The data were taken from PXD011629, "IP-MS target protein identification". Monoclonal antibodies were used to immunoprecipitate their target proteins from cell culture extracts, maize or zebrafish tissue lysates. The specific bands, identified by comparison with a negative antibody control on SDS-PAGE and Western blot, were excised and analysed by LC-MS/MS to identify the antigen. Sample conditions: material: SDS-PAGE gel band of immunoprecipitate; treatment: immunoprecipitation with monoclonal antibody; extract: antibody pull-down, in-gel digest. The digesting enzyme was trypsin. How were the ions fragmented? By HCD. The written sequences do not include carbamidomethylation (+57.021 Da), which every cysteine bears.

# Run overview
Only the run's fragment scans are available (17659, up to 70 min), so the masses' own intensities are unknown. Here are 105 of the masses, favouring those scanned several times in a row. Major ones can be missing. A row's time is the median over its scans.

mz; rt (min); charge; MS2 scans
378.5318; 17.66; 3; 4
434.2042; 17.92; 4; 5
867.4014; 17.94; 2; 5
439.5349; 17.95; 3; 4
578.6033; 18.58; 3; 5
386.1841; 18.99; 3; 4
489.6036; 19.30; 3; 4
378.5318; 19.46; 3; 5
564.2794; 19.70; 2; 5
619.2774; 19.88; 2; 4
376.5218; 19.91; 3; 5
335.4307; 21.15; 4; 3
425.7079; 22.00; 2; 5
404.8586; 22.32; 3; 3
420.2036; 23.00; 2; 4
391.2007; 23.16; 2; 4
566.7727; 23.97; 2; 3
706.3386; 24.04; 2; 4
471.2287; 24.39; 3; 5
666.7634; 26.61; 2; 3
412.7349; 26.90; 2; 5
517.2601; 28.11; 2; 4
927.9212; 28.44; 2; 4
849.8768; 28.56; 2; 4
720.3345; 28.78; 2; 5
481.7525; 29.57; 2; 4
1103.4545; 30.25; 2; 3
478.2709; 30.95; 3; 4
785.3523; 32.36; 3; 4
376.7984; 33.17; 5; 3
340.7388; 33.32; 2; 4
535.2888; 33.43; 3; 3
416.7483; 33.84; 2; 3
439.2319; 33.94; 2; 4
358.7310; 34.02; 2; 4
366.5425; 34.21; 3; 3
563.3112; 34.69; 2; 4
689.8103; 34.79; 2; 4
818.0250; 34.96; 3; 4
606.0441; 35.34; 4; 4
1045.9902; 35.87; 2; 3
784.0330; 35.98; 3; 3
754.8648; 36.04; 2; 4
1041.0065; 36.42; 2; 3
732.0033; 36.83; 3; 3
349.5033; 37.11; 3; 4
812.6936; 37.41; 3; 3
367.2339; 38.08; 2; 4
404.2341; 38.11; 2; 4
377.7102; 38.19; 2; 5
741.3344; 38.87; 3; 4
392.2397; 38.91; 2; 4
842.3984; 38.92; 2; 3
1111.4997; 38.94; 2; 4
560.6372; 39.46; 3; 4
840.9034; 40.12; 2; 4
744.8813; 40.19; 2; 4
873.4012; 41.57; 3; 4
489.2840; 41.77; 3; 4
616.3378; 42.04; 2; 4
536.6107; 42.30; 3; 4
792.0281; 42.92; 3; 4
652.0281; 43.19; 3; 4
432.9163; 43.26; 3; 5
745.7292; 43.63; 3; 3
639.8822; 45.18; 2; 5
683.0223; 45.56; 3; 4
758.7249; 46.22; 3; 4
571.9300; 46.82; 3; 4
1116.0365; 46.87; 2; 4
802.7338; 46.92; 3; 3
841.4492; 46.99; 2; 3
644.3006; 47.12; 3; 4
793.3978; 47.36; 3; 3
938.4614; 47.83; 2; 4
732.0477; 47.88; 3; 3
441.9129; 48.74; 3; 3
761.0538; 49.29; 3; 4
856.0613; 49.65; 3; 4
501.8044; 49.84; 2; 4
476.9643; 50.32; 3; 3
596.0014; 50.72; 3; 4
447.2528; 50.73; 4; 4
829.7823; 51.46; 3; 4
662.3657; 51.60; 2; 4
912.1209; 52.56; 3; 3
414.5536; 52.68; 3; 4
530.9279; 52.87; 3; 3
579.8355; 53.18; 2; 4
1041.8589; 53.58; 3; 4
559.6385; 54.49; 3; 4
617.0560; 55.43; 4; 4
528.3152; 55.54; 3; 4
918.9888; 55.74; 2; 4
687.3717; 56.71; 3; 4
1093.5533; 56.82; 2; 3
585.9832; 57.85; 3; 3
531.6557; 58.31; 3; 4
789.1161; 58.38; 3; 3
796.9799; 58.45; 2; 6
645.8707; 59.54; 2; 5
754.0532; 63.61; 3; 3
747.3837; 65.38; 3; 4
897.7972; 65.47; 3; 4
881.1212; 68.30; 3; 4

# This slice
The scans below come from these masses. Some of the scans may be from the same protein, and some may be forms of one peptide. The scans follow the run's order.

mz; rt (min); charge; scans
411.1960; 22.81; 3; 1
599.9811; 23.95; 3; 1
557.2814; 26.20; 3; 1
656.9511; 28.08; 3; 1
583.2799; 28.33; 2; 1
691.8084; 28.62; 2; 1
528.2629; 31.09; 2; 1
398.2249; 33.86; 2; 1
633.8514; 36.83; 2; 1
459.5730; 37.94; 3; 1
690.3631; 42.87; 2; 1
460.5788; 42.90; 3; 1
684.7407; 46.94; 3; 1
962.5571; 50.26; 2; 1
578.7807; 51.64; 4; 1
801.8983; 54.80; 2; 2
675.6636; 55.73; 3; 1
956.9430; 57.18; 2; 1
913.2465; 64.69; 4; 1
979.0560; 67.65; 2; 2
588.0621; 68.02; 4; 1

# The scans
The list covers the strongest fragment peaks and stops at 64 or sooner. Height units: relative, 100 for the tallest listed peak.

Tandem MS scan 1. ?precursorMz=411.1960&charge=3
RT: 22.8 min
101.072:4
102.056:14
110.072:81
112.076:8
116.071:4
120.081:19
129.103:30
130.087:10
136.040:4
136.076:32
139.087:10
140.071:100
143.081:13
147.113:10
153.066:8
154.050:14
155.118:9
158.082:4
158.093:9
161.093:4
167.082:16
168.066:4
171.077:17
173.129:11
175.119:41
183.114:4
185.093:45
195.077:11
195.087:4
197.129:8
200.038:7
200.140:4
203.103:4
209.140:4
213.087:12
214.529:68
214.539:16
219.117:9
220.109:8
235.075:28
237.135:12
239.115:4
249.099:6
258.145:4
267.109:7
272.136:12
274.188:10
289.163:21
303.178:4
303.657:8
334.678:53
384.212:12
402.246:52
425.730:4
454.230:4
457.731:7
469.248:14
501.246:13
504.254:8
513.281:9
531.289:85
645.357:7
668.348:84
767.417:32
Putative IDs:
#1 ETSM(+15.99)VHELNR (99%)
Fragment matches:
101.072:4 (?)
102.056:14 (a1)
110.072:81 (imm. H)
112.076:8 (?)
116.071:4 (?)
120.081:19 (?)
129.103:30 (?)
130.087:10 (?)
136.040:4 (?)
136.076:32 (?)
139.087:10 (?)
140.071:100 (?)
143.081:13 (?)
147.113:10 (?)
153.066:8 (?)
154.050:14 (?)
155.118:9 (?)
158.082:4 (?)
158.093:9 (y1-NH3)
161.093:4 (?)
167.082:16 (?)
168.066:4 (?)
171.077:17 (?)
173.129:11 (?)
175.119:41 (y1)
183.114:4 (?)
185.093:45 (?)
195.077:11 (?)
195.087:4 (?)
197.129:8 (?)
200.038:7 (?)
200.140:4 (?)
203.103:4 (a2)
209.140:4 (int(VH-CO))
213.087:12 (b2-H2O)
214.529:68 (?)
214.539:16 (?)
219.117:9 (?)
220.109:8 (?)
235.075:28 (int(SM(+15.99)))
237.135:12 (int(VH))
239.115:4 (int(HE-CO))
249.099:6 (int(HE-H2O))
258.145:4 (?)
267.109:7 (int(HE))
272.136:12 (y2-NH3)
274.188:10 (?)
289.163:21 (y2)
303.178:4 (?)
303.657:8 (?)
334.678:53 (y5²⁺)
384.212:12 (y6²⁺)
402.246:52 (y3)
425.730:4 (y7-CH4SO²⁺)
454.230:4 (?)
457.731:7 (y7²⁺)
469.248:14 (y8-CH4SO²⁺)
501.246:13 (y8²⁺)
504.254:8 (?)
513.281:9 (y4-H2O)
531.289:85 (y4)
645.357:7 (?)
668.348:84 (y5)
767.417:32 (y6)

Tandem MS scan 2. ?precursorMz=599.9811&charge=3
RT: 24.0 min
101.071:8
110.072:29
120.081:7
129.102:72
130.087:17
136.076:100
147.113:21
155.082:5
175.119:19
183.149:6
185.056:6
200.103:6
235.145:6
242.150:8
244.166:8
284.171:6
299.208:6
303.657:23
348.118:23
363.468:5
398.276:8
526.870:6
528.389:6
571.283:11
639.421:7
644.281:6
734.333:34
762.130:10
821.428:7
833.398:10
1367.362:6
Putative IDs:
#1 KAVVLQAQNQM(+15.99)SEAHK (90%)
Fragment matches:
101.071:8 (imm. Q)
110.072:29 (imm. H)
120.081:7 (?)
129.102:72 (y1-H2O)
130.087:17 (y1-NH3)
136.076:100 (?)
147.113:21 (y1)
155.082:5 (?)
175.119:19 (?)
183.149:6 (?)
185.056:6 (?)
200.103:6 (?)
235.145:6 (?)
242.150:8 (?)
244.166:8 (?)
284.171:6 (y2)
299.208:6 (b3)
303.657:23 (?)
348.118:23 (?)
363.468:5 (?)
398.276:8 (b4)
526.870:6 (?)
528.389:6 (?)
571.283:11 (y5)
639.421:7 (b6)
644.281:6 (y11²⁺)
734.333:34 (?)
762.130:10 (?)
821.428:7 (?)
833.398:10 (?)
1367.362:6 (?)

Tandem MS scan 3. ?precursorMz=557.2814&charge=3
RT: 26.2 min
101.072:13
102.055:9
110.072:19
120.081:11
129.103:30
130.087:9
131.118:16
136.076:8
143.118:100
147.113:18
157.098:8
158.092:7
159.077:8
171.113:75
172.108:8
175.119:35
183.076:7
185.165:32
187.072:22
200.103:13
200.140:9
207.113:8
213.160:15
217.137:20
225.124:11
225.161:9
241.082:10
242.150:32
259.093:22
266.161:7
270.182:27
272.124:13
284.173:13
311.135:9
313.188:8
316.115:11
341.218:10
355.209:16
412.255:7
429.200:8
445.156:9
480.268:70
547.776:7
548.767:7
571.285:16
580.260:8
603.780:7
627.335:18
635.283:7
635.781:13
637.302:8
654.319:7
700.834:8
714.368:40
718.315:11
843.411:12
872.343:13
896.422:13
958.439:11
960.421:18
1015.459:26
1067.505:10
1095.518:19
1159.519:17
Relative to scan 2, this peptide measures about 128.10 Da lighter. The peaks in common include scan 2's y1, y2 and y5. Shifted by that mass: that scan's b3 to 171.11 (b2 here), b4 to 270.18 (b3 here).
Putative IDs:
#1 AVVLQAQNQM(+15.99)SEAHK (99%)
Fragment matches:
101.072:13 (imm. Q)
102.055:9 (imm. E)
110.072:19 (imm. H)
120.081:11 (?)
129.103:30 (y1-H2O)
130.087:9 (y1-NH3)
131.118:16 (?)
136.076:8 (?)
143.118:100 (a2)
147.113:18 (y1)
157.098:8 (?)
158.092:7 (?)
159.077:8 (?)
171.113:75 (b2)
172.108:8 (?)
175.119:35 (?)
183.076:7 (?)
185.165:32 (?)
187.072:22 (?)
200.103:13 (?)
200.140:9 (?)
207.113:8 (?)
213.160:15 (?)
217.137:20 (?)
225.124:11 (?)
225.161:9 (?)
241.082:10 (?)
242.150:32 (?)
259.093:22 (?)
266.161:7 (y2-H2O)
270.182:27 (b3)
272.124:13 (?)
284.173:13 (y2)
311.135:9 (?)
313.188:8 (int(LQA))
316.115:11 (?)
341.218:10 (int(VLQ))
355.209:16 (y3)
412.255:7 (int(VLQA))
429.200:8 (?)
445.156:9 (?)
480.268:70 (?)
547.776:7 (?)
548.767:7 (?)
571.285:16 (y5)
580.260:8 (y10²⁺)
603.780:7 (?)
627.335:18 (?)
635.283:7 (y11-H2O²⁺)
635.781:13 (y11-NH3²⁺)
637.302:8 (?)
654.319:7 (y6-CH4SO)
700.834:8 (y12²⁺)
714.368:40 (?)
718.315:11 (y6)
843.411:12 (?)
872.343:13 (?)
896.422:13 (y8-CH4SO)
958.439:11 (?)
960.421:18 (y8)
1015.459:26 (?)
1067.505:10 (?)
1095.518:19 (y10-CH4SO)
1159.519:17 (y10)

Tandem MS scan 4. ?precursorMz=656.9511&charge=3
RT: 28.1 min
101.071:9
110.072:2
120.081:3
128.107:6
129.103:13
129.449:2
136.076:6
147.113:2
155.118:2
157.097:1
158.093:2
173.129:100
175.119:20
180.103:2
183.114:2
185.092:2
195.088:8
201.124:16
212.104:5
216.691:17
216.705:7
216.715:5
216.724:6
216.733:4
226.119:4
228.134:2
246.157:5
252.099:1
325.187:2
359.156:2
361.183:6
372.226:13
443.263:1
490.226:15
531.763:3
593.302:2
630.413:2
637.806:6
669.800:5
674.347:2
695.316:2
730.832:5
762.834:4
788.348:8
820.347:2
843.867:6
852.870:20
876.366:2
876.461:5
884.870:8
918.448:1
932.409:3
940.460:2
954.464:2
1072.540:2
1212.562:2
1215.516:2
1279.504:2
Putative IDs:
#1 TVEDADM(+15.99)ELTSRDEGER (99%)
Fragment matches:
101.071:9 (?)
110.072:2 (?)
120.081:3 (?)
128.107:6 (?)
129.103:13 (?)
129.449:2 (?)
136.076:6 (?)
147.113:2 (?)
155.118:2 (?)
157.097:1 (?)
158.093:2 (y1-NH3)
173.129:100 (a2)
175.119:20 (y1)
180.103:2 (?)
183.114:2 (b2-H2O)
185.092:2 (?)
195.088:8 (?)
201.124:16 (b2)
212.104:5 (?)
216.691:17 (?)
216.705:7 (?)
216.715:5 (?)
216.724:6 (?)
216.733:4 (?)
226.119:4 (?)
228.134:2 (?)
246.157:5 (?)
252.099:1 (?)
325.187:2 (?)
359.156:2 (?)
361.183:6 (y3)
372.226:13 (?)
443.263:1 (?)
490.226:15 (y4)
531.763:3 (y9²⁺)
593.302:2 (?)
630.413:2 (?)
637.806:6 (y11-CH4SO²⁺)
669.800:5 (y11²⁺)
674.347:2 (?)
695.316:2 (?)
730.832:5 (y13-CH4SO²⁺)
762.834:4 (y13²⁺)
788.348:8 (y14-CH4SO²⁺)
820.347:2 (y14²⁺)
843.867:6 (?)
852.870:20 (y15-CH4SO²⁺)
876.366:2 (?)
876.461:5 (?)
884.870:8 (y15²⁺)
918.448:1 (?)
932.409:3 (y8-NH3)
940.460:2 (?)
954.464:2 (?)
1072.540:2 (?)
1212.562:2 (?)
1215.516:2 (?)
1279.504:2 (?)

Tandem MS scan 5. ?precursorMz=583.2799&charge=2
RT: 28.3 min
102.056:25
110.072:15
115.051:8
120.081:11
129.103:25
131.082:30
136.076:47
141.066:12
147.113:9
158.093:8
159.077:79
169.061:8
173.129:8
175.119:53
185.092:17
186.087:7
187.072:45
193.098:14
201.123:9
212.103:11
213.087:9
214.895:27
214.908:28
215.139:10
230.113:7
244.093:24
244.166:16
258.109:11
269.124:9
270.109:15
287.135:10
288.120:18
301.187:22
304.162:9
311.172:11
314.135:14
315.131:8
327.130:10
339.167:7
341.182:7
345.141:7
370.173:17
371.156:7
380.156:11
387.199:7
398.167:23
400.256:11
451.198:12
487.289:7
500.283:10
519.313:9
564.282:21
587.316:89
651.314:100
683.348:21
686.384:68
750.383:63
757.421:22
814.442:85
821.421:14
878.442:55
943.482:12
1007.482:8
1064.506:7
Putative IDs:
#1 TGEGAVSLM(+15.99)ER (99%)
Fragment matches:
102.056:25 (imm. E)
110.072:15 (?)
115.051:8 (?)
120.081:11 (?)
129.103:25 (?)
131.082:30 (a2)
136.076:47 (?)
141.066:12 (b2-H2O)
147.113:9 (?)
158.093:8 (y1-NH3)
159.077:79 (b2)
169.061:8 (?)
173.129:8 (?)
175.119:53 (y1)
185.092:17 (?)
186.087:7 (?)
187.072:45 (?)
193.098:14 (?)
201.123:9 (?)
212.103:11 (?)
213.087:9 (?)
214.895:27 (?)
214.908:28 (?)
215.139:10 (?)
230.113:7 (?)
244.093:24 (int(GEG))
244.166:16 (?)
258.109:11 (int(EGA))
269.124:9 (?)
270.109:15 (b3-H2O)
287.135:10 (y2-NH3)
288.120:18 (b3)
301.187:22 (?)
304.162:9 (y2)
311.172:11 (?)
314.135:14 (?)
315.131:8 (int(GEGA))
327.130:10 (b4-H2O)
339.167:7 (?)
341.182:7 (?)
345.141:7 (b4)
370.173:17 (?)
371.156:7 (?)
380.156:11 (?)
387.199:7 (y3-CH4SO)
398.167:23 (b5-H2O)
400.256:11 (?)
451.198:12 (y3)
487.289:7 (?)
500.283:10 (y4-CH4SO)
519.313:9 (?)
564.282:21 (y4)
587.316:89 (y5-CH4SO)
651.314:100 (y5)
683.348:21 (?)
686.384:68 (y6-CH4SO)
750.383:63 (y6)
757.421:22 (y7-CH4SO)
814.442:85 (y8-CH4SO)
821.421:14 (y7)
878.442:55 (y8)
943.482:12 (y9-CH4SO)
1007.482:8 (y9)
1064.506:7 (y10)

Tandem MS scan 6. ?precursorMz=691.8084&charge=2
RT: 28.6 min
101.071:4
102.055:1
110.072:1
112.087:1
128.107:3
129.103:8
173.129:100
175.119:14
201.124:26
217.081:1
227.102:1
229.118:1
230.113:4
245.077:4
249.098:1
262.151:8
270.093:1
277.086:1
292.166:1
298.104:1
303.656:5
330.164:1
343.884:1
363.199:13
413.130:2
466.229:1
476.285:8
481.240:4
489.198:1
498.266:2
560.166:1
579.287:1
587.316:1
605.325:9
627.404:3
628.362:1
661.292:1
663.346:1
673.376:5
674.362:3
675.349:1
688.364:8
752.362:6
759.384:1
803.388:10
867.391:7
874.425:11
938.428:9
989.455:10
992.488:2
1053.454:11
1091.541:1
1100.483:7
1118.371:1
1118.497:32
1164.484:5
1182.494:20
Putative IDs:
#1 TVEDADM(+15.99)ELTSR (99%)
Fragment matches:
101.071:4 (?)
102.055:1 (imm. E)
110.072:1 (?)
112.087:1 (imm. R-NH3)
128.107:3 (?)
129.103:8 (?)
173.129:100 (a2)
175.119:14 (y1)
201.124:26 (b2)
217.081:1 (int(ED-CO))
227.102:1 (?)
229.118:1 (int(VE))
230.113:4 (?)
245.077:4 (int(ED))
249.098:1 (?)
262.151:8 (y2)
270.093:1 (?)
277.086:1 (int(M(+15.99)E))
292.166:1 (?)
298.104:1 (?)
303.656:5 (?)
330.164:1 (b3)
343.884:1 (?)
363.199:13 (y3)
413.130:2 (?)
466.229:1 (?)
476.285:8 (y4)
481.240:4 (?)
489.198:1 (?)
498.266:2 (?)
560.166:1 (?)
579.287:1 (?)
587.316:1 (y5-H2O)
605.325:9 (y5)
627.404:3 (?)
628.362:1 (?)
661.292:1 (?)
663.346:1 (?)
673.376:5 (?)
674.362:3 (?)
675.349:1 (?)
688.364:8 (y6-CH4SO)
752.362:6 (y6)
759.384:1 (?)
803.388:10 (y7-CH4SO)
867.391:7 (y7)
874.425:11 (y8-CH4SO)
938.428:9 (y8)
989.455:10 (y9-CH4SO)
992.488:2 (?)
1053.454:11 (y9)
1091.541:1 (?)
1100.483:7 (?)
1118.371:1 (?)
1118.497:32 (y10-CH4SO)
1164.484:5 (y10-H2O)
1182.494:20 (y10)

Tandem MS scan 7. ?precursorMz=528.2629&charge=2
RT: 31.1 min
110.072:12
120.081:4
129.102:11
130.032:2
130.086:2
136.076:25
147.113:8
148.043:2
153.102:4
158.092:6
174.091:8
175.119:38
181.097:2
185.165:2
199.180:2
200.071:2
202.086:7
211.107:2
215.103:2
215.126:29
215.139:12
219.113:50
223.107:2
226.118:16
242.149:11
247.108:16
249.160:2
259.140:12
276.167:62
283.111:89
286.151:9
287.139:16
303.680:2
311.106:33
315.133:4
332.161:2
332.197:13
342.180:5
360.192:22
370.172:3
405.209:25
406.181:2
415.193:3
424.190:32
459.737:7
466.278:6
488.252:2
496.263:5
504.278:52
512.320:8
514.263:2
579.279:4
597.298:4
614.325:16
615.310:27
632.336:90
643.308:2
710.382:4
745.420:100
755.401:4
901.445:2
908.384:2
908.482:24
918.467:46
Putative IDs:
#1 M(+15.99)YLQVETR (99%)
Fragment matches:
110.072:12 (?)
120.081:4 (?)
129.102:11 (?)
130.032:2 (?)
130.086:2 (?)
136.076:25 (imm. Y)
147.113:8 (?)
148.043:2 (?)
153.102:4 (?)
158.092:6 (y1-NH3)
174.091:8 (?)
175.119:38 (y1)
181.097:2 (?)
185.165:2 (?)
199.180:2 (?)
200.071:2 (?)
202.086:7 (?)
211.107:2 (?)
215.103:2 (?)
215.126:29 (?)
215.139:12 (?)
219.113:50 (?)
223.107:2 (?)
226.118:16 (?)
242.149:11 (int(LQ))
247.108:16 (b2-CH4SO)
249.160:2 (?)
259.140:12 (y2-NH3)
276.167:62 (y2)
283.111:89 (a2)
286.151:9 (?)
287.139:16 (?)
303.680:2 (?)
311.106:33 (b2)
315.133:4 (?)
332.161:2 (?)
332.197:13 (?)
342.180:5 (?)
360.192:22 (b3-CH4SO)
370.172:3 (?)
405.209:25 (y3)
406.181:2 (b3-H2O)
415.193:3 (?)
424.190:32 (b3)
459.737:7 (?)
466.278:6 (?)
488.252:2 (b4-CH4SO)
496.263:5 (precursor-CH4SO²⁺)
504.278:52 (y4)
512.320:8 (?)
514.263:2 (?)
579.279:4 (?)
597.298:4 (?)
614.325:16 (y5-H2O)
615.310:27 (y5-NH3)
632.336:90 (y5)
643.308:2 (?)
710.382:4 (?)
745.420:100 (y6)
755.401:4 (?)
901.445:2 (?)
908.384:2 (?)
908.482:24 (y7)
918.467:46 (?)

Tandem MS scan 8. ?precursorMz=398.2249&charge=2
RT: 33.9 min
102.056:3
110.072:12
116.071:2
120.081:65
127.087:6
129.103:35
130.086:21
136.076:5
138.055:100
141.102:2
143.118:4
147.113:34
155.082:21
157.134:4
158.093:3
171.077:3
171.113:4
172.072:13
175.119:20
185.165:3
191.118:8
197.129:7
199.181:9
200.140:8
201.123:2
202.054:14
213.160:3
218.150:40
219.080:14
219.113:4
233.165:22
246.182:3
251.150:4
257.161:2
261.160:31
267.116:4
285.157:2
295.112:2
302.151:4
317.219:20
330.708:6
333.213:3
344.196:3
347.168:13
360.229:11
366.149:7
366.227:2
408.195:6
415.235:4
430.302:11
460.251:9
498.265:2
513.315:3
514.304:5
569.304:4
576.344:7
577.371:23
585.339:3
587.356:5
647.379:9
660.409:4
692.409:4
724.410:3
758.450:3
Putative IDs:
#1 AM(+15.99)FLVAK (99%)
Fragment matches:
102.056:3 (?)
110.072:12 (?)
116.071:2 (?)
120.081:65 (imm. F)
127.087:6 (?)
129.103:35 (y1-H2O)
130.086:21 (y1-NH3)
136.076:5 (?)
138.055:100 (?)
141.102:2 (?)
143.118:4 (?)
147.113:34 (y1)
155.082:21 (b2-CH4SO)
157.134:4 (?)
158.093:3 (?)
171.077:3 (?)
171.113:4 (?)
172.072:13 (?)
175.119:20 (?)
185.165:3 (?)
191.118:8 (?)
197.129:7 (?)
199.181:9 (?)
200.140:8 (y2-H2O)
201.123:2 (y2-NH3)
202.054:14 (?)
213.160:3 (?)
218.150:40 (y2)
219.080:14 (b2)
219.113:4 (?)
233.165:22 (?)
246.182:3 (?)
251.150:4 (?)
257.161:2 (?)
261.160:31 (?)
267.116:4 (?)
285.157:2 (?)
295.112:2 (?)
302.151:4 (b3-CH4SO)
317.219:20 (y3)
330.708:6 (?)
333.213:3 (?)
344.196:3 (?)
347.168:13 (?)
360.229:11 (int(FLV))
366.149:7 (b3)
366.227:2 (precursor-CH4SO²⁺)
408.195:6 (int(M(+15.99)FL))
415.235:4 (b4-CH4SO)
430.302:11 (y4)
460.251:9 (?)
498.265:2 (?)
513.315:3 (?)
514.304:5 (b5-CH4SO)
569.304:4 (?)
576.344:7 (?)
577.371:23 (y5)
585.339:3 (b6-CH4SO)
587.356:5 (?)
647.379:9 (?)
660.409:4 (y6-CH4SO)
692.409:4 (?)
724.410:3 (y6)
758.450:3 (?)

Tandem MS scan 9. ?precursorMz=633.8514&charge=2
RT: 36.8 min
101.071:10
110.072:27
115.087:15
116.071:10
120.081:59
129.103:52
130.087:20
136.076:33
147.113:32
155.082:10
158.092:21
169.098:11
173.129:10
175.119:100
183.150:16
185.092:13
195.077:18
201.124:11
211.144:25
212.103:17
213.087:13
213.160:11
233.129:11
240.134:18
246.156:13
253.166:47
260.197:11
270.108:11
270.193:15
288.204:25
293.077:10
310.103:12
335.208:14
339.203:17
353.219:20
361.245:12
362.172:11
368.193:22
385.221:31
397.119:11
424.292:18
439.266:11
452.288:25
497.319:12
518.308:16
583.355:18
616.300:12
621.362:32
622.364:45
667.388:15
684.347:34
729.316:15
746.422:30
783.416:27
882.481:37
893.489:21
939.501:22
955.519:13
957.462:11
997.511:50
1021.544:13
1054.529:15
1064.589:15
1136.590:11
Putative IDs:
#1 IRDVVYFQAR (99%)
Fragment matches:
101.071:10 (imm. Q)
110.072:27 (?)
115.087:15 (?)
116.071:10 (?)
120.081:59 (imm. F)
129.103:52 (?)
130.087:20 (?)
136.076:33 (imm. Y)
147.113:32 (?)
155.082:10 (?)
158.092:21 (y1-NH3)
169.098:11 (?)
173.129:10 (?)
175.119:100 (y1)
183.150:16 (?)
185.092:13 (?)
195.077:18 (?)
201.124:11 (?)
211.144:25 (?)
212.103:17 (?)
213.087:13 (?)
213.160:11 (?)
233.129:11 (?)
240.134:18 (?)
246.156:13 (y2)
253.166:47 (b2-NH3)
260.197:11 (?)
270.108:11 (?)
270.193:15 (b2)
288.204:25 (?)
293.077:10 (?)
310.103:12 (?)
335.208:14 (?)
339.203:17 (?)
353.219:20 (?)
361.245:12 (?)
362.172:11 (?)
368.193:22 (b3-NH3)
385.221:31 (b3)
397.119:11 (?)
424.292:18 (?)
439.266:11 (?)
452.288:25 (?)
497.319:12 (?)
518.308:16 (?)
583.355:18 (b5)
616.300:12 (?)
621.362:32 (?)
622.364:45 (?)
667.388:15 (?)
684.347:34 (y5)
729.316:15 (?)
746.422:30 (b6)
783.416:27 (y6)
882.481:37 (y7)
893.489:21 (b7)
939.501:22 (?)
955.519:13 (?)
957.462:11 (?)
997.511:50 (y8)
1021.544:13 (b8)
1054.529:15 (?)
1064.589:15 (?)
1136.590:11 (y9-NH3)

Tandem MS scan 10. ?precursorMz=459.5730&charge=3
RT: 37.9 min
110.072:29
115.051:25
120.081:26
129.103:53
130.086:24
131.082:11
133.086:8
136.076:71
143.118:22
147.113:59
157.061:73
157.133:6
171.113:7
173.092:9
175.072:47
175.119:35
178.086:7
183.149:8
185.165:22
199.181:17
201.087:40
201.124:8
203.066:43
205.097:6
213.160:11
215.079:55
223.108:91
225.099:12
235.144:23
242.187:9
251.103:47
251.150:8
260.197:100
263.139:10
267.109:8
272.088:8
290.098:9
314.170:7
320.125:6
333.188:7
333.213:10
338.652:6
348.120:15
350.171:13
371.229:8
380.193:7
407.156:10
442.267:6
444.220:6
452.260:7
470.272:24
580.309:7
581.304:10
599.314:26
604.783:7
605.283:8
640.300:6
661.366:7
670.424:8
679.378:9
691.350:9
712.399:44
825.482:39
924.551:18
Putative IDs:
#1 SDSYVLLEHSVK (99%)
Fragment matches:
110.072:29 (imm. H)
115.051:25 (?)
120.081:26 (?)
129.103:53 (y1-H2O)
130.086:24 (y1-NH3)
131.082:11 (?)
133.086:8 (?)
136.076:71 (imm. Y)
143.118:22 (?)
147.113:59 (y1)
157.061:73 (?)
157.133:6 (?)
171.113:7 (?)
173.092:9 (?)
175.072:47 (a2)
175.119:35 (?)
178.086:7 (?)
183.149:8 (?)
185.165:22 (?)
199.181:17 (?)
201.087:40 (?)
201.124:8 (?)
203.066:43 (b2)
205.097:6 (?)
213.160:11 (?)
215.079:55 (?)
223.108:91 (?)
225.099:12 (?)
235.144:23 (?)
242.187:9 (?)
251.103:47 (?)
251.150:8 (?)
260.197:100 (?)
263.139:10 (?)
267.109:8 (?)
272.088:8 (b3-H2O)
290.098:9 (b3)
314.170:7 (?)
320.125:6 (?)
333.188:7 (?)
333.213:10 (y3)
338.652:6 (?)
348.120:15 (?)
350.171:13 (int(SYV))
371.229:8 (?)
380.193:7 (int(LEH))
407.156:10 (?)
442.267:6 (?)
444.220:6 (?)
452.260:7 (y4-H2O)
470.272:24 (y4)
580.309:7 (?)
581.304:10 (y5-H2O)
599.314:26 (y5)
604.783:7 (?)
605.283:8 (?)
640.300:6 (?)
661.366:7 (?)
670.424:8 (?)
679.378:9 (?)
691.350:9 (?)
712.399:44 (y6)
825.482:39 (y7)
924.551:18 (y8)

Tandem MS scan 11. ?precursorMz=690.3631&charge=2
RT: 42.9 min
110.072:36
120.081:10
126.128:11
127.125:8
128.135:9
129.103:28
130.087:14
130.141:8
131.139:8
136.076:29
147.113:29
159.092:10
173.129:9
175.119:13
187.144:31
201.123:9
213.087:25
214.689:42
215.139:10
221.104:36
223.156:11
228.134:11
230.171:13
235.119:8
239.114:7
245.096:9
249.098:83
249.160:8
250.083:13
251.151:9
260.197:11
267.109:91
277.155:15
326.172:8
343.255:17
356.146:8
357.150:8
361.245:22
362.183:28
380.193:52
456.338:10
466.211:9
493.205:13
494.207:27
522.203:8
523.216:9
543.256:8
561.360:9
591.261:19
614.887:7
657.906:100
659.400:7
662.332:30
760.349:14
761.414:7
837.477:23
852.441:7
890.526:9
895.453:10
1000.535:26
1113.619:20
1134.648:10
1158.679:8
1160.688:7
Putative IDs:
#1 EHLYFETVTIK (99%)
Fragment matches:
110.072:36 (imm. H)
120.081:10 (imm. F)
126.128:11 (?)
127.125:8 (?)
128.135:9 (?)
129.103:28 (y1-H2O)
130.087:14 (y1-NH3)
130.141:8 (?)
131.139:8 (?)
136.076:29 (imm. Y)
147.113:29 (y1)
159.092:10 (?)
173.129:9 (int(TV-CO))
175.119:13 (?)
187.144:31 (int(TI-CO))
201.123:9 (int(TV))
213.087:25 (?)
214.689:42 (?)
215.139:10 (int(TI))
221.104:36 (?)
223.156:11 (int(HL-CO))
228.134:11 (?)
230.171:13 (?)
235.119:8 (?)
239.114:7 (a2)
245.096:9 (?)
249.098:83 (b2-H2O)
249.160:8 (int(LY-CO))
250.083:13 (?)
251.151:9 (int(HL))
260.197:11 (y2)
267.109:91 (b2)
277.155:15 (int(LY))
326.172:8 (?)
343.255:17 (?)
356.146:8 (?)
357.150:8 (?)
361.245:22 (y3)
362.183:28 (b3-H2O)
380.193:52 (b3)
456.338:10 (?)
466.211:9 (?)
493.205:13 (?)
494.207:27 (?)
522.203:8 (?)
523.216:9 (?)
543.256:8 (b4)
561.360:9 (y5)
591.261:19 (?)
614.887:7 (?)
657.906:100 (?)
659.400:7 (?)
662.332:30 (?)
760.349:14 (?)
761.414:7 (?)
837.477:23 (y7)
852.441:7 (?)
890.526:9 (?)
895.453:10 (?)
1000.535:26 (y8)
1113.619:20 (y9)
1134.648:10 (?)
1158.679:8 (?)
1160.688:7 (?)

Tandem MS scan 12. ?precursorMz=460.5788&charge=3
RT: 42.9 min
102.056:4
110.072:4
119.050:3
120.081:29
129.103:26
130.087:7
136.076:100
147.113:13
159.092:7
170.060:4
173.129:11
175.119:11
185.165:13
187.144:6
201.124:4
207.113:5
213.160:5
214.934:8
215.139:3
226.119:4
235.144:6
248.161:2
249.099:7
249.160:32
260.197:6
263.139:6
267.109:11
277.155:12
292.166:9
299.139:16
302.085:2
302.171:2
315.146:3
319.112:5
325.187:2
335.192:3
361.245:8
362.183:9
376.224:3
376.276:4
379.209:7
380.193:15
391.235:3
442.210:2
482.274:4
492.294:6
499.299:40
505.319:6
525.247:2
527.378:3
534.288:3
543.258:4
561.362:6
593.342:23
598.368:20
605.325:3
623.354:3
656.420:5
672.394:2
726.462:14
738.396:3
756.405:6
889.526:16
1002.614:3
Same neutral mass as scan 11, in a different charge state and at about the same time. The peaks in common include that scan's b2, b3, b4, y1, y2, y3 and y5.
Putative IDs:
#1 EHLYFETVTIK (99%)
Fragment matches:
102.056:4 (a1)
110.072:4 (imm. H)
119.050:3 (?)
120.081:29 (imm. F)
129.103:26 (y1-H2O)
130.087:7 (y1-NH3)
136.076:100 (imm. Y)
147.113:13 (y1)
159.092:7 (?)
170.060:4 (?)
173.129:11 (?)
175.119:11 (?)
185.165:13 (?)
187.144:6 (?)
201.124:4 (?)
207.113:5 (?)
213.160:5 (?)
214.934:8 (?)
215.139:3 (?)
226.119:4 (?)
235.144:6 (?)
248.161:2 (?)
249.099:7 (b2-H2O)
249.160:32 (?)
260.197:6 (y2)
263.139:6 (?)
267.109:11 (b2)
277.155:12 (?)
292.166:9 (?)
299.139:16 (?)
302.085:2 (?)
302.171:2 (int(TVT))
315.146:3 (?)
319.112:5 (?)
325.187:2 (?)
335.192:3 (?)
361.245:8 (y3)
362.183:9 (b3-H2O)
376.224:3 (?)
376.276:4 (?)
379.209:7 (?)
380.193:15 (b3)
391.235:3 (?)
442.210:2 (?)
482.274:4 (?)
492.294:6 (?)
499.299:40 (?)
505.319:6 (?)
525.247:2 (b4-H2O)
527.378:3 (?)
534.288:3 (?)
543.258:4 (b4)
561.362:6 (y5)
593.342:23 (?)
598.368:20 (?)
605.325:3 (?)
623.354:3 (?)
656.420:5 (?)
672.394:2 (y6-H2O)
726.462:14 (?)
738.396:3 (?)
756.405:6 (?)
889.526:16 (?)
1002.614:3 (?)
Likely interfering peptide: LYVIYKVPQVR (3+, m/z 459.95): y1 175.12, b2 277.16, b3 376.22, y4 499.30, y5 598.37, y6 726.46, y7 889.53, y8 1002.61

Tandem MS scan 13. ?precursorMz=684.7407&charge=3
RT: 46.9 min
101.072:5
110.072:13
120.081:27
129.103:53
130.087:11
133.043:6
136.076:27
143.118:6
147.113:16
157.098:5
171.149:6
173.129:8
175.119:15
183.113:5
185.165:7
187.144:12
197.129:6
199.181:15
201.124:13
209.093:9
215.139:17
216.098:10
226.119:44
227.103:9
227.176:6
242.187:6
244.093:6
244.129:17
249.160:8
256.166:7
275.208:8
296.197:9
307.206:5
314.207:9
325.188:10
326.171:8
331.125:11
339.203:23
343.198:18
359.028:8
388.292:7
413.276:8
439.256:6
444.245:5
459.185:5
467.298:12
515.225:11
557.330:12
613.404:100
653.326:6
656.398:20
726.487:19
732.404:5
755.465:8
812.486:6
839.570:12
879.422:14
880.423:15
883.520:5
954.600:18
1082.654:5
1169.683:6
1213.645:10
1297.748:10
Putative IDs:
#1 DKVTLVVGASQDIIPQLKK (99%)
Fragment matches:
101.072:5 (imm. Q)
110.072:13 (?)
120.081:27 (?)
129.103:53 (y1-H2O)
130.087:11 (y1-NH3)
133.043:6 (?)
136.076:27 (?)
143.118:6 (?)
147.113:16 (y1)
157.098:5 (int(VG))
171.149:6 (?)
173.129:8 (int(VT-CO))
175.119:15 (?)
183.113:5 (int(VT-H2O))
185.165:7 (?)
187.144:12 (int(TL-CO))
197.129:6 (int(TL-H2O))
199.181:15 (int(II-CO))
201.124:13 (int(VT))
209.093:9 (?)
215.139:17 (int(TL))
216.098:10 (int(SQ))
226.119:44 (b2-H2O)
227.103:9 (b2-NH3)
227.176:6 (int(II))
242.187:6 (int(LK))
244.093:6 (int(QD))
244.129:17 (b2)
249.160:8 (?)
256.166:7 (int(VVG))
275.208:8 (y2)
296.197:9 (int(VTL-H2O))
307.206:5 (y5²⁺)
314.207:9 (int(VTL))
325.188:10 (b3-H2O)
326.171:8 (b3-NH3)
331.125:11 (int(SQD))
339.203:23 (int(IPQ))
343.198:18 (b3)
359.028:8 (?)
388.292:7 (y3)
413.276:8 (int(VTLV))
439.256:6 (int(DIIP))
444.245:5 (b4)
459.185:5 (?)
467.298:12 (int(PQLK))
515.225:11 (?)
557.330:12 (b5)
613.404:100 (y5)
653.326:6 (?)
656.398:20 (b6)
726.487:19 (y6)
732.404:5 (?)
755.465:8 (b7)
812.486:6 (b8)
839.570:12 (y7)
879.422:14 (?)
880.423:15 (?)
883.520:5 (b9)
954.600:18 (y8)
1082.654:5 (y9)
1169.683:6 (y10)
1213.645:10 (b12)
1297.748:10 (y12)

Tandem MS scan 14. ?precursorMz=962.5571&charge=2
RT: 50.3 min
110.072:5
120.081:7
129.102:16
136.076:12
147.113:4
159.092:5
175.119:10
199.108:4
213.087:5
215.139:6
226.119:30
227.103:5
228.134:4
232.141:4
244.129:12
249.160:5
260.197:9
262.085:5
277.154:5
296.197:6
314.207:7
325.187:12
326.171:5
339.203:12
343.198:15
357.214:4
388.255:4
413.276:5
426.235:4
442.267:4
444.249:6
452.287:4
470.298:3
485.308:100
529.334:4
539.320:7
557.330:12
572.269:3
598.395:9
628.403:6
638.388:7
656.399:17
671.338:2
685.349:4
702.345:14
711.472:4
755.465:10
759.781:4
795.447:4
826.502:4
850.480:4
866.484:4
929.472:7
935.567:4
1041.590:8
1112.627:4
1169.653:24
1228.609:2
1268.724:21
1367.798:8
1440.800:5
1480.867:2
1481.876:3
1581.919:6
Against scan 13, the neutral mass is about 128.10 Da lighter. Recurring here: that scan's b2, b3, b4, b5, b6, b7 and y1. Moved by the same mass: scan 13's y3 to 260.20 (y2 here), y5 to 485.31 (y4 here), y6 to 598.40 (y5 here), y7 to 711.47 (y6 here), y8 to 826.50 (y7 here).
Putative IDs:
#1 DKVTLVVGASQDIIPQLK (99%)
Fragment matches:
110.072:5 (?)
120.081:7 (?)
129.102:16 (y1-H2O)
136.076:12 (?)
147.113:4 (y1)
159.092:5 (?)
175.119:10 (?)
199.108:4 (?)
213.087:5 (?)
215.139:6 (int(TL))
226.119:30 (b2-H2O)
227.103:5 (b2-NH3)
228.134:4 (int(VGA))
232.141:4 (?)
244.129:12 (b2)
249.160:5 (?)
260.197:9 (y2)
262.085:5 (?)
277.154:5 (?)
296.197:6 (int(VTL-H2O))
314.207:7 (int(VTL))
325.187:12 (b3-H2O)
326.171:5 (b3-NH3)
339.203:12 (int(IPQ))
343.198:15 (b3)
357.214:4 (?)
388.255:4 (y3)
413.276:5 (int(VTLV))
426.235:4 (b4-H2O)
442.267:4 (b9²⁺)
444.249:6 (b4)
452.287:4 (int(IIPQ))
470.298:3 (?)
485.308:100 (y4)
529.334:4 (a5)
539.320:7 (b5-H2O)
557.330:12 (b5)
572.269:3 (?)
598.395:9 (y5)
628.403:6 (a6)
638.388:7 (b6-H2O)
656.399:17 (b6)
671.338:2 (?)
685.349:4 (?)
702.345:14 (?)
711.472:4 (y6)
755.465:10 (b7)
759.781:4 (?)
795.447:4 (?)
826.502:4 (y7)
850.480:4 (?)
866.484:4 (?)
929.472:7 (?)
935.567:4 (?)
1041.590:8 (y9)
1112.627:4 (y10)
1169.653:24 (y11)
1228.609:2 (?)
1268.724:21 (y12)
1367.798:8 (y13)
1440.800:5 (?)
1480.867:2 (y14)
1481.876:3 (y14 13C)
1581.919:6 (y15)

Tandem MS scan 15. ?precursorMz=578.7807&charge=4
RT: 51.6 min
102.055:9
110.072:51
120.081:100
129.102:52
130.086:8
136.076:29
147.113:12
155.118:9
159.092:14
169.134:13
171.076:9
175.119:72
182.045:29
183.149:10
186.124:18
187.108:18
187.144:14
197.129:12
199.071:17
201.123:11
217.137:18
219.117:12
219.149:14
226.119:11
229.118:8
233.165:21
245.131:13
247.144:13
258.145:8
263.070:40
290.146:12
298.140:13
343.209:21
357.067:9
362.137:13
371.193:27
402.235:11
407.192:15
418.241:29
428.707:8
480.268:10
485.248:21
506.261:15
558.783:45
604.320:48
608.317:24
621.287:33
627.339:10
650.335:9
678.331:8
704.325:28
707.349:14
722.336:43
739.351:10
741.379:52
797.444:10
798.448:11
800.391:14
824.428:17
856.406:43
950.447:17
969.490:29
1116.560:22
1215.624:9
Putative IDs:
#1 KYDVDTLDM(+15.99)VFLDHWKDR (99%)
Fragment matches:
102.055:9 (?)
110.072:51 (imm. H)
120.081:100 (imm. F)
129.102:52 (?)
130.086:8 (?)
136.076:29 (imm. Y)
147.113:12 (?)
155.118:9 (?)
159.092:14 (imm. W)
169.134:13 (?)
171.076:9 (?)
175.119:72 (y1)
182.045:29 (?)
183.149:10 (?)
186.124:18 (?)
187.108:18 (?)
187.144:14 (?)
197.129:12 (?)
199.071:17 (?)
201.123:11 (int(LD-CO))
217.137:18 (?)
219.117:12 (?)
219.149:14 (int(VF-CO))
226.119:11 (?)
229.118:8 (int(LD))
233.165:21 (?)
245.131:13 (?)
247.144:13 (int(VF))
258.145:8 (?)
263.070:40 (int(DM(+15.99)))
290.146:12 (y2)
298.140:13 (?)
343.209:21 (?)
357.067:9 (?)
362.137:13 (int(DM(+15.99)V))
371.193:27 (y5²⁺)
402.235:11 (?)
407.192:15 (b3)
418.241:29 (y3)
428.707:8 (y6²⁺)
480.268:10 (?)
485.248:21 (y7²⁺)
506.261:15 (b4)
558.783:45 (y8²⁺)
604.320:48 (y4)
608.317:24 (y9²⁺)
621.287:33 (b5)
627.339:10 (?)
650.335:9 (?)
678.331:8 (?)
704.325:28 (b6-H2O)
707.349:14 (y11-CH4SO²⁺)
722.336:43 (b6)
739.351:10 (y11²⁺)
741.379:52 (y5)
797.444:10 (?)
798.448:11 (?)
800.391:14 (?)
824.428:17 (?)
856.406:43 (y6)
950.447:17 (b8)
969.490:29 (y7)
1116.560:22 (y8)
1215.624:9 (y9)
Likely interfering peptide: MLQYCLQGLFHPAR (3+, m/z 578.63): b2 245.13, y3 343.21, y4 480.27, y5 627.34, y7 797.44

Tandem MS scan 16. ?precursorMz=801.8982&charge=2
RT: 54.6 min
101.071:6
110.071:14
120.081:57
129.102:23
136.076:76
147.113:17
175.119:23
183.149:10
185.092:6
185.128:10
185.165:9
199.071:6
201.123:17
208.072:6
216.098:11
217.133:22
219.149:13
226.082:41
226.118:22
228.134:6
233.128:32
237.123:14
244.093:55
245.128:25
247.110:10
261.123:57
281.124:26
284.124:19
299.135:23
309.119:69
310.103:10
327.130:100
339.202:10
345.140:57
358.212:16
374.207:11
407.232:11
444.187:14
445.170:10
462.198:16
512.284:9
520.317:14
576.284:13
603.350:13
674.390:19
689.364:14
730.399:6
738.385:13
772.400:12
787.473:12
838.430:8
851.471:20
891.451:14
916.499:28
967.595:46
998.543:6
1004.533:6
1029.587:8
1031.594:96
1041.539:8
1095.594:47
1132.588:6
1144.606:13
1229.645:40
Putative IDs:
#1 ENTYPFLAM(+15.99)IM(+15.99)LK (99%)
Fragment matches:
101.071:6 (?)
110.071:14 (?)
120.081:57 (imm. F)
129.102:23 (y1-H2O)
136.076:76 (imm. Y)
147.113:17 (y1)
175.119:23 (?)
183.149:10 (?)
185.092:6 (?)
185.128:10 (?)
185.165:9 (?)
199.071:6 (?)
201.123:17 (?)
208.072:6 (?)
216.098:11 (a2)
217.133:22 (?)
219.149:13 (?)
226.082:41 (b2-H2O)
226.118:22 (?)
228.134:6 (?)
233.128:32 (?)
237.123:14 (?)
244.093:55 (b2)
245.128:25 (?)
247.110:10 (?)
261.123:57 (?)
281.124:26 (?)
284.124:19 (?)
299.135:23 (?)
309.119:69 (?)
310.103:10 (?)
327.130:100 (b3-H2O)
339.202:10 (?)
345.140:57 (b3)
358.212:16 (int(PFL))
374.207:11 (?)
407.232:11 (y3)
444.187:14 (?)
445.170:10 (?)
462.198:16 (?)
512.284:9 (?)
520.317:14 (y4)
576.284:13 (int(PFLAM(+15.99)))
603.350:13 (y5-CH4SO)
674.390:19 (y6-CH4SO)
689.364:14 (int(PFLAM(+15.99)I))
730.399:6 (?)
738.385:13 (y6)
772.400:12 (?)
787.473:12 (y7-CH4SO)
838.430:8 (?)
851.471:20 (y7)
891.451:14 (?)
916.499:28 (?)
967.595:46 (?)
998.543:6 (y8)
1004.533:6 (?)
1029.587:8 (?)
1031.594:96 (y9-CH4SO)
1041.539:8 (?)
1095.594:47 (y9)
1132.588:6 (?)
1144.606:13 (?)
1229.645:40 (?)

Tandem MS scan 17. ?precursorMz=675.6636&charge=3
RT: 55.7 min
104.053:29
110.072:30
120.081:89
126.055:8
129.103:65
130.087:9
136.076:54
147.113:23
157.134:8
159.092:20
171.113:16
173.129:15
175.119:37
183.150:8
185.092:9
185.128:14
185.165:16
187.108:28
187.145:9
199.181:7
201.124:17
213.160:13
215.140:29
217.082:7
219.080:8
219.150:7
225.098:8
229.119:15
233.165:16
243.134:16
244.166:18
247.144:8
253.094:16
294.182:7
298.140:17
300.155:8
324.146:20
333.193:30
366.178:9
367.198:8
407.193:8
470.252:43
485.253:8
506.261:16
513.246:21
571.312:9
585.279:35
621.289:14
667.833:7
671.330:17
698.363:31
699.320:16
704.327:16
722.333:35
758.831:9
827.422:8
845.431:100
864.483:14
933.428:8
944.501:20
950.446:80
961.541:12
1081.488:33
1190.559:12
Relative to scan 15, the neutral mass is about 287.12 Da lighter. Shared peaks include that scan's b3, b4, b5, b6 and b8.
Putative IDs:
#1 KYDVDTLDMVFLDHWK (99%)
Fragment matches:
104.053:29 (imm. M)
110.072:30 (imm. H)
120.081:89 (imm. F)
126.055:8 (?)
129.103:65 (y1-H2O)
130.087:9 (y1-NH3)
136.076:54 (imm. Y)
147.113:23 (y1)
157.134:8 (?)
159.092:20 (imm. W)
171.113:16 (?)
173.129:15 (?)
175.119:37 (?)
183.150:8 (?)
185.092:9 (?)
185.128:14 (?)
185.165:16 (?)
187.108:28 (?)
187.145:9 (int(TL-CO))
199.181:7 (?)
201.124:17 (int(LD-CO))
213.160:13 (?)
215.140:29 (int(TL))
217.082:7 (int(DT))
219.080:8 (?)
219.150:7 (int(VF-CO))
225.098:8 (int(DH-CO))
229.119:15 (int(LD))
233.165:16 (?)
243.134:16 (?)
244.166:18 (?)
247.144:8 (int(VF))
253.094:16 (int(DH))
294.182:7 (?)
298.140:17 (?)
300.155:8 (?)
324.146:20 (int(HW))
333.193:30 (y2)
366.178:9 (int(LDH))
367.198:8 (?)
407.193:8 (b3)
470.252:43 (y3)
485.253:8 (?)
506.261:16 (b4)
513.246:21 (int(FLDH))
571.312:9 (?)
585.279:35 (y4)
621.289:14 (b5)
667.833:7 (?)
671.330:17 (?)
698.363:31 (y5)
699.320:16 (?)
704.327:16 (b6-H2O)
722.333:35 (b6)
758.831:9 (?)
827.422:8 (y6-H2O)
845.431:100 (y6)
864.483:14 (?)
933.428:8 (b8-NH3)
944.501:20 (y7)
950.446:80 (b8)
961.541:12 (?)
1081.488:33 (b9)
1190.559:12 (y9)

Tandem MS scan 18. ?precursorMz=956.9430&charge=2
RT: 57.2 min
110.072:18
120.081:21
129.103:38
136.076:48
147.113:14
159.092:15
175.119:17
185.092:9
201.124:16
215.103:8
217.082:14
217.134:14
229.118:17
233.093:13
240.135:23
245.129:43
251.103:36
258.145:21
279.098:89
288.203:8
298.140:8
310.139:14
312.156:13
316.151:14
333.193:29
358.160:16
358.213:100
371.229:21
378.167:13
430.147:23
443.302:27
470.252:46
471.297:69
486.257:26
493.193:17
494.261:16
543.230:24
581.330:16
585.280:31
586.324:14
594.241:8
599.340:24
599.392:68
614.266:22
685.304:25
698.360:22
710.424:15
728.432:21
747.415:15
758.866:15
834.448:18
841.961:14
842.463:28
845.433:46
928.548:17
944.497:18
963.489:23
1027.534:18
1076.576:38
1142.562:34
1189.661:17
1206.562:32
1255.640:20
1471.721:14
Relative to scan 17, the neutral mass is about 112.10 Da lighter. The peaks in common include that scan's y1, y2, y3, y4, y5, y6 and y7.
Putative IDs:
#1 YDVDTLDM(+15.99)VFLDHWK (99%)
Fragment matches:
110.072:18 (imm. H)
120.081:21 (imm. F)
129.103:38 (y1-H2O)
136.076:48 (imm. Y)
147.113:14 (y1)
159.092:15 (imm. W)
175.119:17 (?)
185.092:9 (?)
201.124:16 (?)
215.103:8 (?)
217.082:14 (?)
217.134:14 (?)
229.118:17 (?)
233.093:13 (?)
240.135:23 (?)
245.129:43 (?)
251.103:36 (a2)
258.145:21 (?)
279.098:89 (b2)
288.203:8 (?)
298.140:8 (int(VDT-H2O))
310.139:14 (?)
312.156:13 (?)
316.151:14 (int(VDT))
333.193:29 (y2)
358.160:16 (?)
358.213:100 (?)
371.229:21 (?)
378.167:13 (b3)
430.147:23 (?)
443.302:27 (?)
470.252:46 (y3)
471.297:69 (?)
486.257:26 (?)
493.193:17 (b4)
494.261:16 (?)
543.230:24 (?)
581.330:16 (?)
585.280:31 (y4)
586.324:14 (?)
594.241:8 (b5)
599.340:24 (?)
599.392:68 (?)
614.266:22 (?)
685.304:25 (?)
698.360:22 (y5)
710.424:15 (?)
728.432:21 (?)
747.415:15 (?)
758.866:15 (?)
834.448:18 (?)
841.961:14 (?)
842.463:28 (?)
845.433:46 (y6)
928.548:17 (?)
944.497:18 (y7)
963.489:23 (?)
1027.534:18 (y8-CH4SO)
1076.576:38 (?)
1142.562:34 (y9-CH4SO)
1189.661:17 (?)
1206.562:32 (y9)
1255.640:20 (y10-CH4SO)
1471.721:14 (y12-CH4SO)
Likely interfering peptide: ETPPDALILESPFTNIR (2+, m/z 957.00): y1 175.12, y2 288.20, y6 747.42, y7 834.45, y8 963.49, y9 1076.58, y10 1189.66

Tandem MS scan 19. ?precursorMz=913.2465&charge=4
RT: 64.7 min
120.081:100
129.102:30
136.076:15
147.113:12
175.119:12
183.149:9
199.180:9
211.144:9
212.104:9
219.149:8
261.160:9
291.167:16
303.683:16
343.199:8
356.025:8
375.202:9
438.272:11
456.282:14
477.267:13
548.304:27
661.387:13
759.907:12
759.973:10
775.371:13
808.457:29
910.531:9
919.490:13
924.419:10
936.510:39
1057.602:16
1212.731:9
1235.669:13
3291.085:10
Putative IDs:
#1 AGLTLKPQTFPLTVTDRPVM(+15.99)DVAFVQFLASVSGK (90%)
Fragment matches:
120.081:100 (imm. F)
129.102:30 (y1-H2O)
136.076:15 (?)
147.113:12 (y1)
175.119:12 (?)
183.149:9 (int(PL-CO))
199.180:9 (?)
211.144:9 (int(PL))
212.104:9 (?)
219.149:8 (?)
261.160:9 (int(FL))
291.167:16 (y3)
303.683:16 (?)
343.199:8 (b4)
356.025:8 (?)
375.202:9 (int(FVQ))
438.272:11 (b5-H2O)
456.282:14 (b5)
477.267:13 (y5)
548.304:27 (y6)
661.387:13 (y7)
759.907:12 (?)
759.973:10 (?)
775.371:13 (?)
808.457:29 (y8)
910.531:9 (b9)
919.490:13 (y9-NH3)
924.419:10 (?)
936.510:39 (y9)
1057.602:16 (b10)
1212.731:9 (?)
1235.669:13 (y12-H2O)
3291.085:10 (?)

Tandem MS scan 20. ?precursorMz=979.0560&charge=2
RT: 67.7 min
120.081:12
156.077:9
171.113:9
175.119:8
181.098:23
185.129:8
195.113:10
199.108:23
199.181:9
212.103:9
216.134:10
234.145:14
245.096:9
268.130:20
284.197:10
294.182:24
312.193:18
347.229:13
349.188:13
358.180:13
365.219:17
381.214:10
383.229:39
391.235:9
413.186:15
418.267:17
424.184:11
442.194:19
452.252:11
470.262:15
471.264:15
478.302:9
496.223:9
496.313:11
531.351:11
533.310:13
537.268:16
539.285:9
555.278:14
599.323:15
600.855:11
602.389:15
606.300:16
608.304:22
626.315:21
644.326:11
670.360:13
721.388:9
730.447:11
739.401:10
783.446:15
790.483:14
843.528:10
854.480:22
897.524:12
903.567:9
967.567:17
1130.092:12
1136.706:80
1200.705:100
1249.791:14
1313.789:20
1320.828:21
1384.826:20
Putative IDs:
#1 SSSPTIALPM(+15.99)LLQALALSK (99%)
Fragment matches:
120.081:12 (?)
156.077:9 (?)
171.113:9 (?)
175.119:8 (?)
181.098:23 (?)
185.129:8 (?)
195.113:10 (?)
199.108:23 (?)
199.181:9 (?)
212.103:9 (?)
216.134:10 (y2-H2O)
234.145:14 (y2)
245.096:9 (?)
268.130:20 (?)
284.197:10 (?)
294.182:24 (int(PTI-H2O))
312.193:18 (int(PTI))
347.229:13 (y3)
349.188:13 (?)
358.180:13 (int(LPM(+15.99)))
365.219:17 (?)
381.214:10 (?)
383.229:39 (int(PTIA))
391.235:9 (?)
413.186:15 (?)
418.267:17 (y4)
424.184:11 (?)
442.194:19 (b5-H2O)
452.252:11 (?)
470.262:15 (?)
471.264:15 (int(LPM(+15.99)L))
478.302:9 (?)
496.223:9 (?)
496.313:11 (int(PTIAL))
531.351:11 (y5)
533.310:13 (?)
537.268:16 (?)
539.285:9 (?)
555.278:14 (b6-H2O)
599.323:15 (int(PM(+15.99)LLQ))
600.855:11 (y11²⁺)
602.389:15 (y6)
606.300:16 (?)
608.304:22 (?)
626.315:21 (b7-H2O)
644.326:11 (b7)
670.360:13 (int(PM(+15.99)LLQA))
721.388:9 (?)
730.447:11 (y7)
739.401:10 (b8-H2O)
783.446:15 (?)
790.483:14 (?)
843.528:10 (y8)
854.480:22 (?)
897.524:12 (?)
903.567:9 (?)
967.567:17 (?)
1130.092:12 (?)
1136.706:80 (y11-CH4SO)
1200.705:100 (y11)
1249.791:14 (y12-CH4SO)
1313.789:20 (y12)
1320.828:21 (y13-CH4SO)
1384.826:20 (y13)

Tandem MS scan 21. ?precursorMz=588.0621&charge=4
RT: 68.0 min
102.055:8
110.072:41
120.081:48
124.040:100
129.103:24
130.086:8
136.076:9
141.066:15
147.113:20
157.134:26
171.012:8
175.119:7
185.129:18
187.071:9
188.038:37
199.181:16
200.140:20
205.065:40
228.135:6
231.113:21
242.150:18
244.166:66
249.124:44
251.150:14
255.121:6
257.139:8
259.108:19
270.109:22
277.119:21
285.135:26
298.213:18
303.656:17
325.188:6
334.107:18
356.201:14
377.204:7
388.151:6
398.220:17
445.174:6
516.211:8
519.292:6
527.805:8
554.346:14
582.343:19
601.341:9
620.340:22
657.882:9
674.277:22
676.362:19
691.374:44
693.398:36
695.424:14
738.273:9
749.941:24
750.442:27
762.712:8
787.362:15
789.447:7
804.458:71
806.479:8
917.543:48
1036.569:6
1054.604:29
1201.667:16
Putative IDs:
#1 GM(+15.99)EFEGAIIALFHLLATRTDK (99%)
Fragment matches:
102.055:8 (imm. E)
110.072:41 (imm. H)
120.081:48 (imm. F)
124.040:100 (?)
129.103:24 (y1-H2O)
130.086:8 (y1-NH3)
136.076:9 (?)
141.066:15 (b2-CH4SO)
147.113:20 (y1)
157.134:26 (?)
171.012:8 (?)
175.119:7 (?)
185.129:18 (?)
187.071:9 (?)
188.038:37 (?)
199.181:16 (?)
200.140:20 (?)
205.065:40 (b2)
228.135:6 (?)
231.113:21 (?)
242.150:18 (int(GAI))
244.166:66 (?)
249.124:44 (?)
251.150:14 (?)
255.121:6 (?)
257.139:8 (?)
259.108:19 (?)
270.109:22 (b3-CH4SO)
277.119:21 (?)
285.135:26 (?)
298.213:18 (int(AII))
303.656:17 (?)
325.188:6 (?)
334.107:18 (b3)
356.201:14 (?)
377.204:7 (?)
388.151:6 (?)
398.220:17 (int(LFH))
445.174:6 (?)
516.211:8 (?)
519.292:6 (y4)
527.805:8 (y9²⁺)
554.346:14 (?)
582.343:19 (?)
601.341:9 (y10²⁺)
620.340:22 (y5)
657.882:9 (y11²⁺)
674.277:22 (b7-CH4SO)
676.362:19 (?)
691.374:44 (y6)
693.398:36 (y12²⁺)
695.424:14 (?)
738.273:9 (b7)
749.941:24 (y13²⁺)
750.442:27 (y13²⁺ 13C)
762.712:8 (?)
787.362:15 (b8-CH4SO)
789.447:7 (?)
804.458:71 (y7)
806.479:8 (y14²⁺)
917.543:48 (y8)
1036.569:6 (?)
1054.604:29 (y9)
1201.667:16 (y10)

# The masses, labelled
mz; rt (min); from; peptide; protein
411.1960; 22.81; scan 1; ETSM(+15.99)VHELNR; SEC61A1 (or a close relative)
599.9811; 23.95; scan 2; KAVVLQAQNQM(+15.99)SEAHK; ANAPC5
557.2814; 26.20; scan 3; AVVLQAQNQM(+15.99)SEAHK; ANAPC5
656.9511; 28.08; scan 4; TVEDADM(+15.99)ELTSRDEGER; ANAPC5
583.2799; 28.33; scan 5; TGEGAVSLM(+15.99)ER; ANAPC5
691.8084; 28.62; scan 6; TVEDADM(+15.99)ELTSR; ANAPC5
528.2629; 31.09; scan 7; M(+15.99)YLQVETR; CYBC1
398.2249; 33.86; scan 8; AM(+15.99)FLVAK; ANAPC5
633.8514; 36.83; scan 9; IRDVVYFQAR; ANAPC5
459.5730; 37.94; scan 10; SDSYVLLEHSVK; ANAPC5
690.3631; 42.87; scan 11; EHLYFETVTIK; NOMO2 (or a close relative)
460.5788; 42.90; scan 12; EHLYFETVTIK; NOMO2 (or a close relative)
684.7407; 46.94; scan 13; DKVTLVVGASQDIIPQLKK; COMT
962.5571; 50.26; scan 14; DKVTLVVGASQDIIPQLK; COMT
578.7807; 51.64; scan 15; KYDVDTLDM(+15.99)VFLDHWKDR; COMT
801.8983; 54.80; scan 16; ENTYPFLAM(+15.99)IM(+15.99)LK; FAF2
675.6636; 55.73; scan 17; KYDVDTLDMVFLDHWK; COMT
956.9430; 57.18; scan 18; YDVDTLDM(+15.99)VFLDHWK; COMT
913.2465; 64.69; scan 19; AGLTLKPQTFPLTVTDRPVM(+15.99)DVAFVQFLASVSGK; NOMO2 (or a close relative)
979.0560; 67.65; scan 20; SSSPTIALPM(+15.99)LLQALALSK; ANAPC5
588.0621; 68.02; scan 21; GM(+15.99)EFEGAIIALFHLLATRTDK; SEC61A1

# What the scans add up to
- Scans 1 and 21: 2 peptides of Protein transport protein Sec61 subunit alpha isoform 1 (SEC61A1, P61619, Homo sapiens). These scans cover residues 206-226 and 406-415 of its 476 residues. 1 of the peptides could also come from a close relative.
- Scans 2, 3, 4, 5, 6, 8, 9, 10 and 20: 9 peptides of Anaphase-promoting complex subunit 5 (ANAPC5, Q9UJX4, Homo sapiens). These scans cover residues 47-57, 169-185, 355-366, 547-562, 594-612, 663-669 and 710-719 of its 755 residues.
- Scans 11, 12 and 19: 2 peptides of BOS complex subunit NOMO2 (NOMO2, Q5JPE7, Homo sapiens). These scans cover residues 382-392 and 475-508 of its 1267 residues. Each could also come from a close relative.
- Scans 13, 14, 15, 17 and 18: 5 peptides of Catechol O-methyltransferase (COMT, P21964, Homo sapiens). These scans cover residues 160-196 of its 271 residues.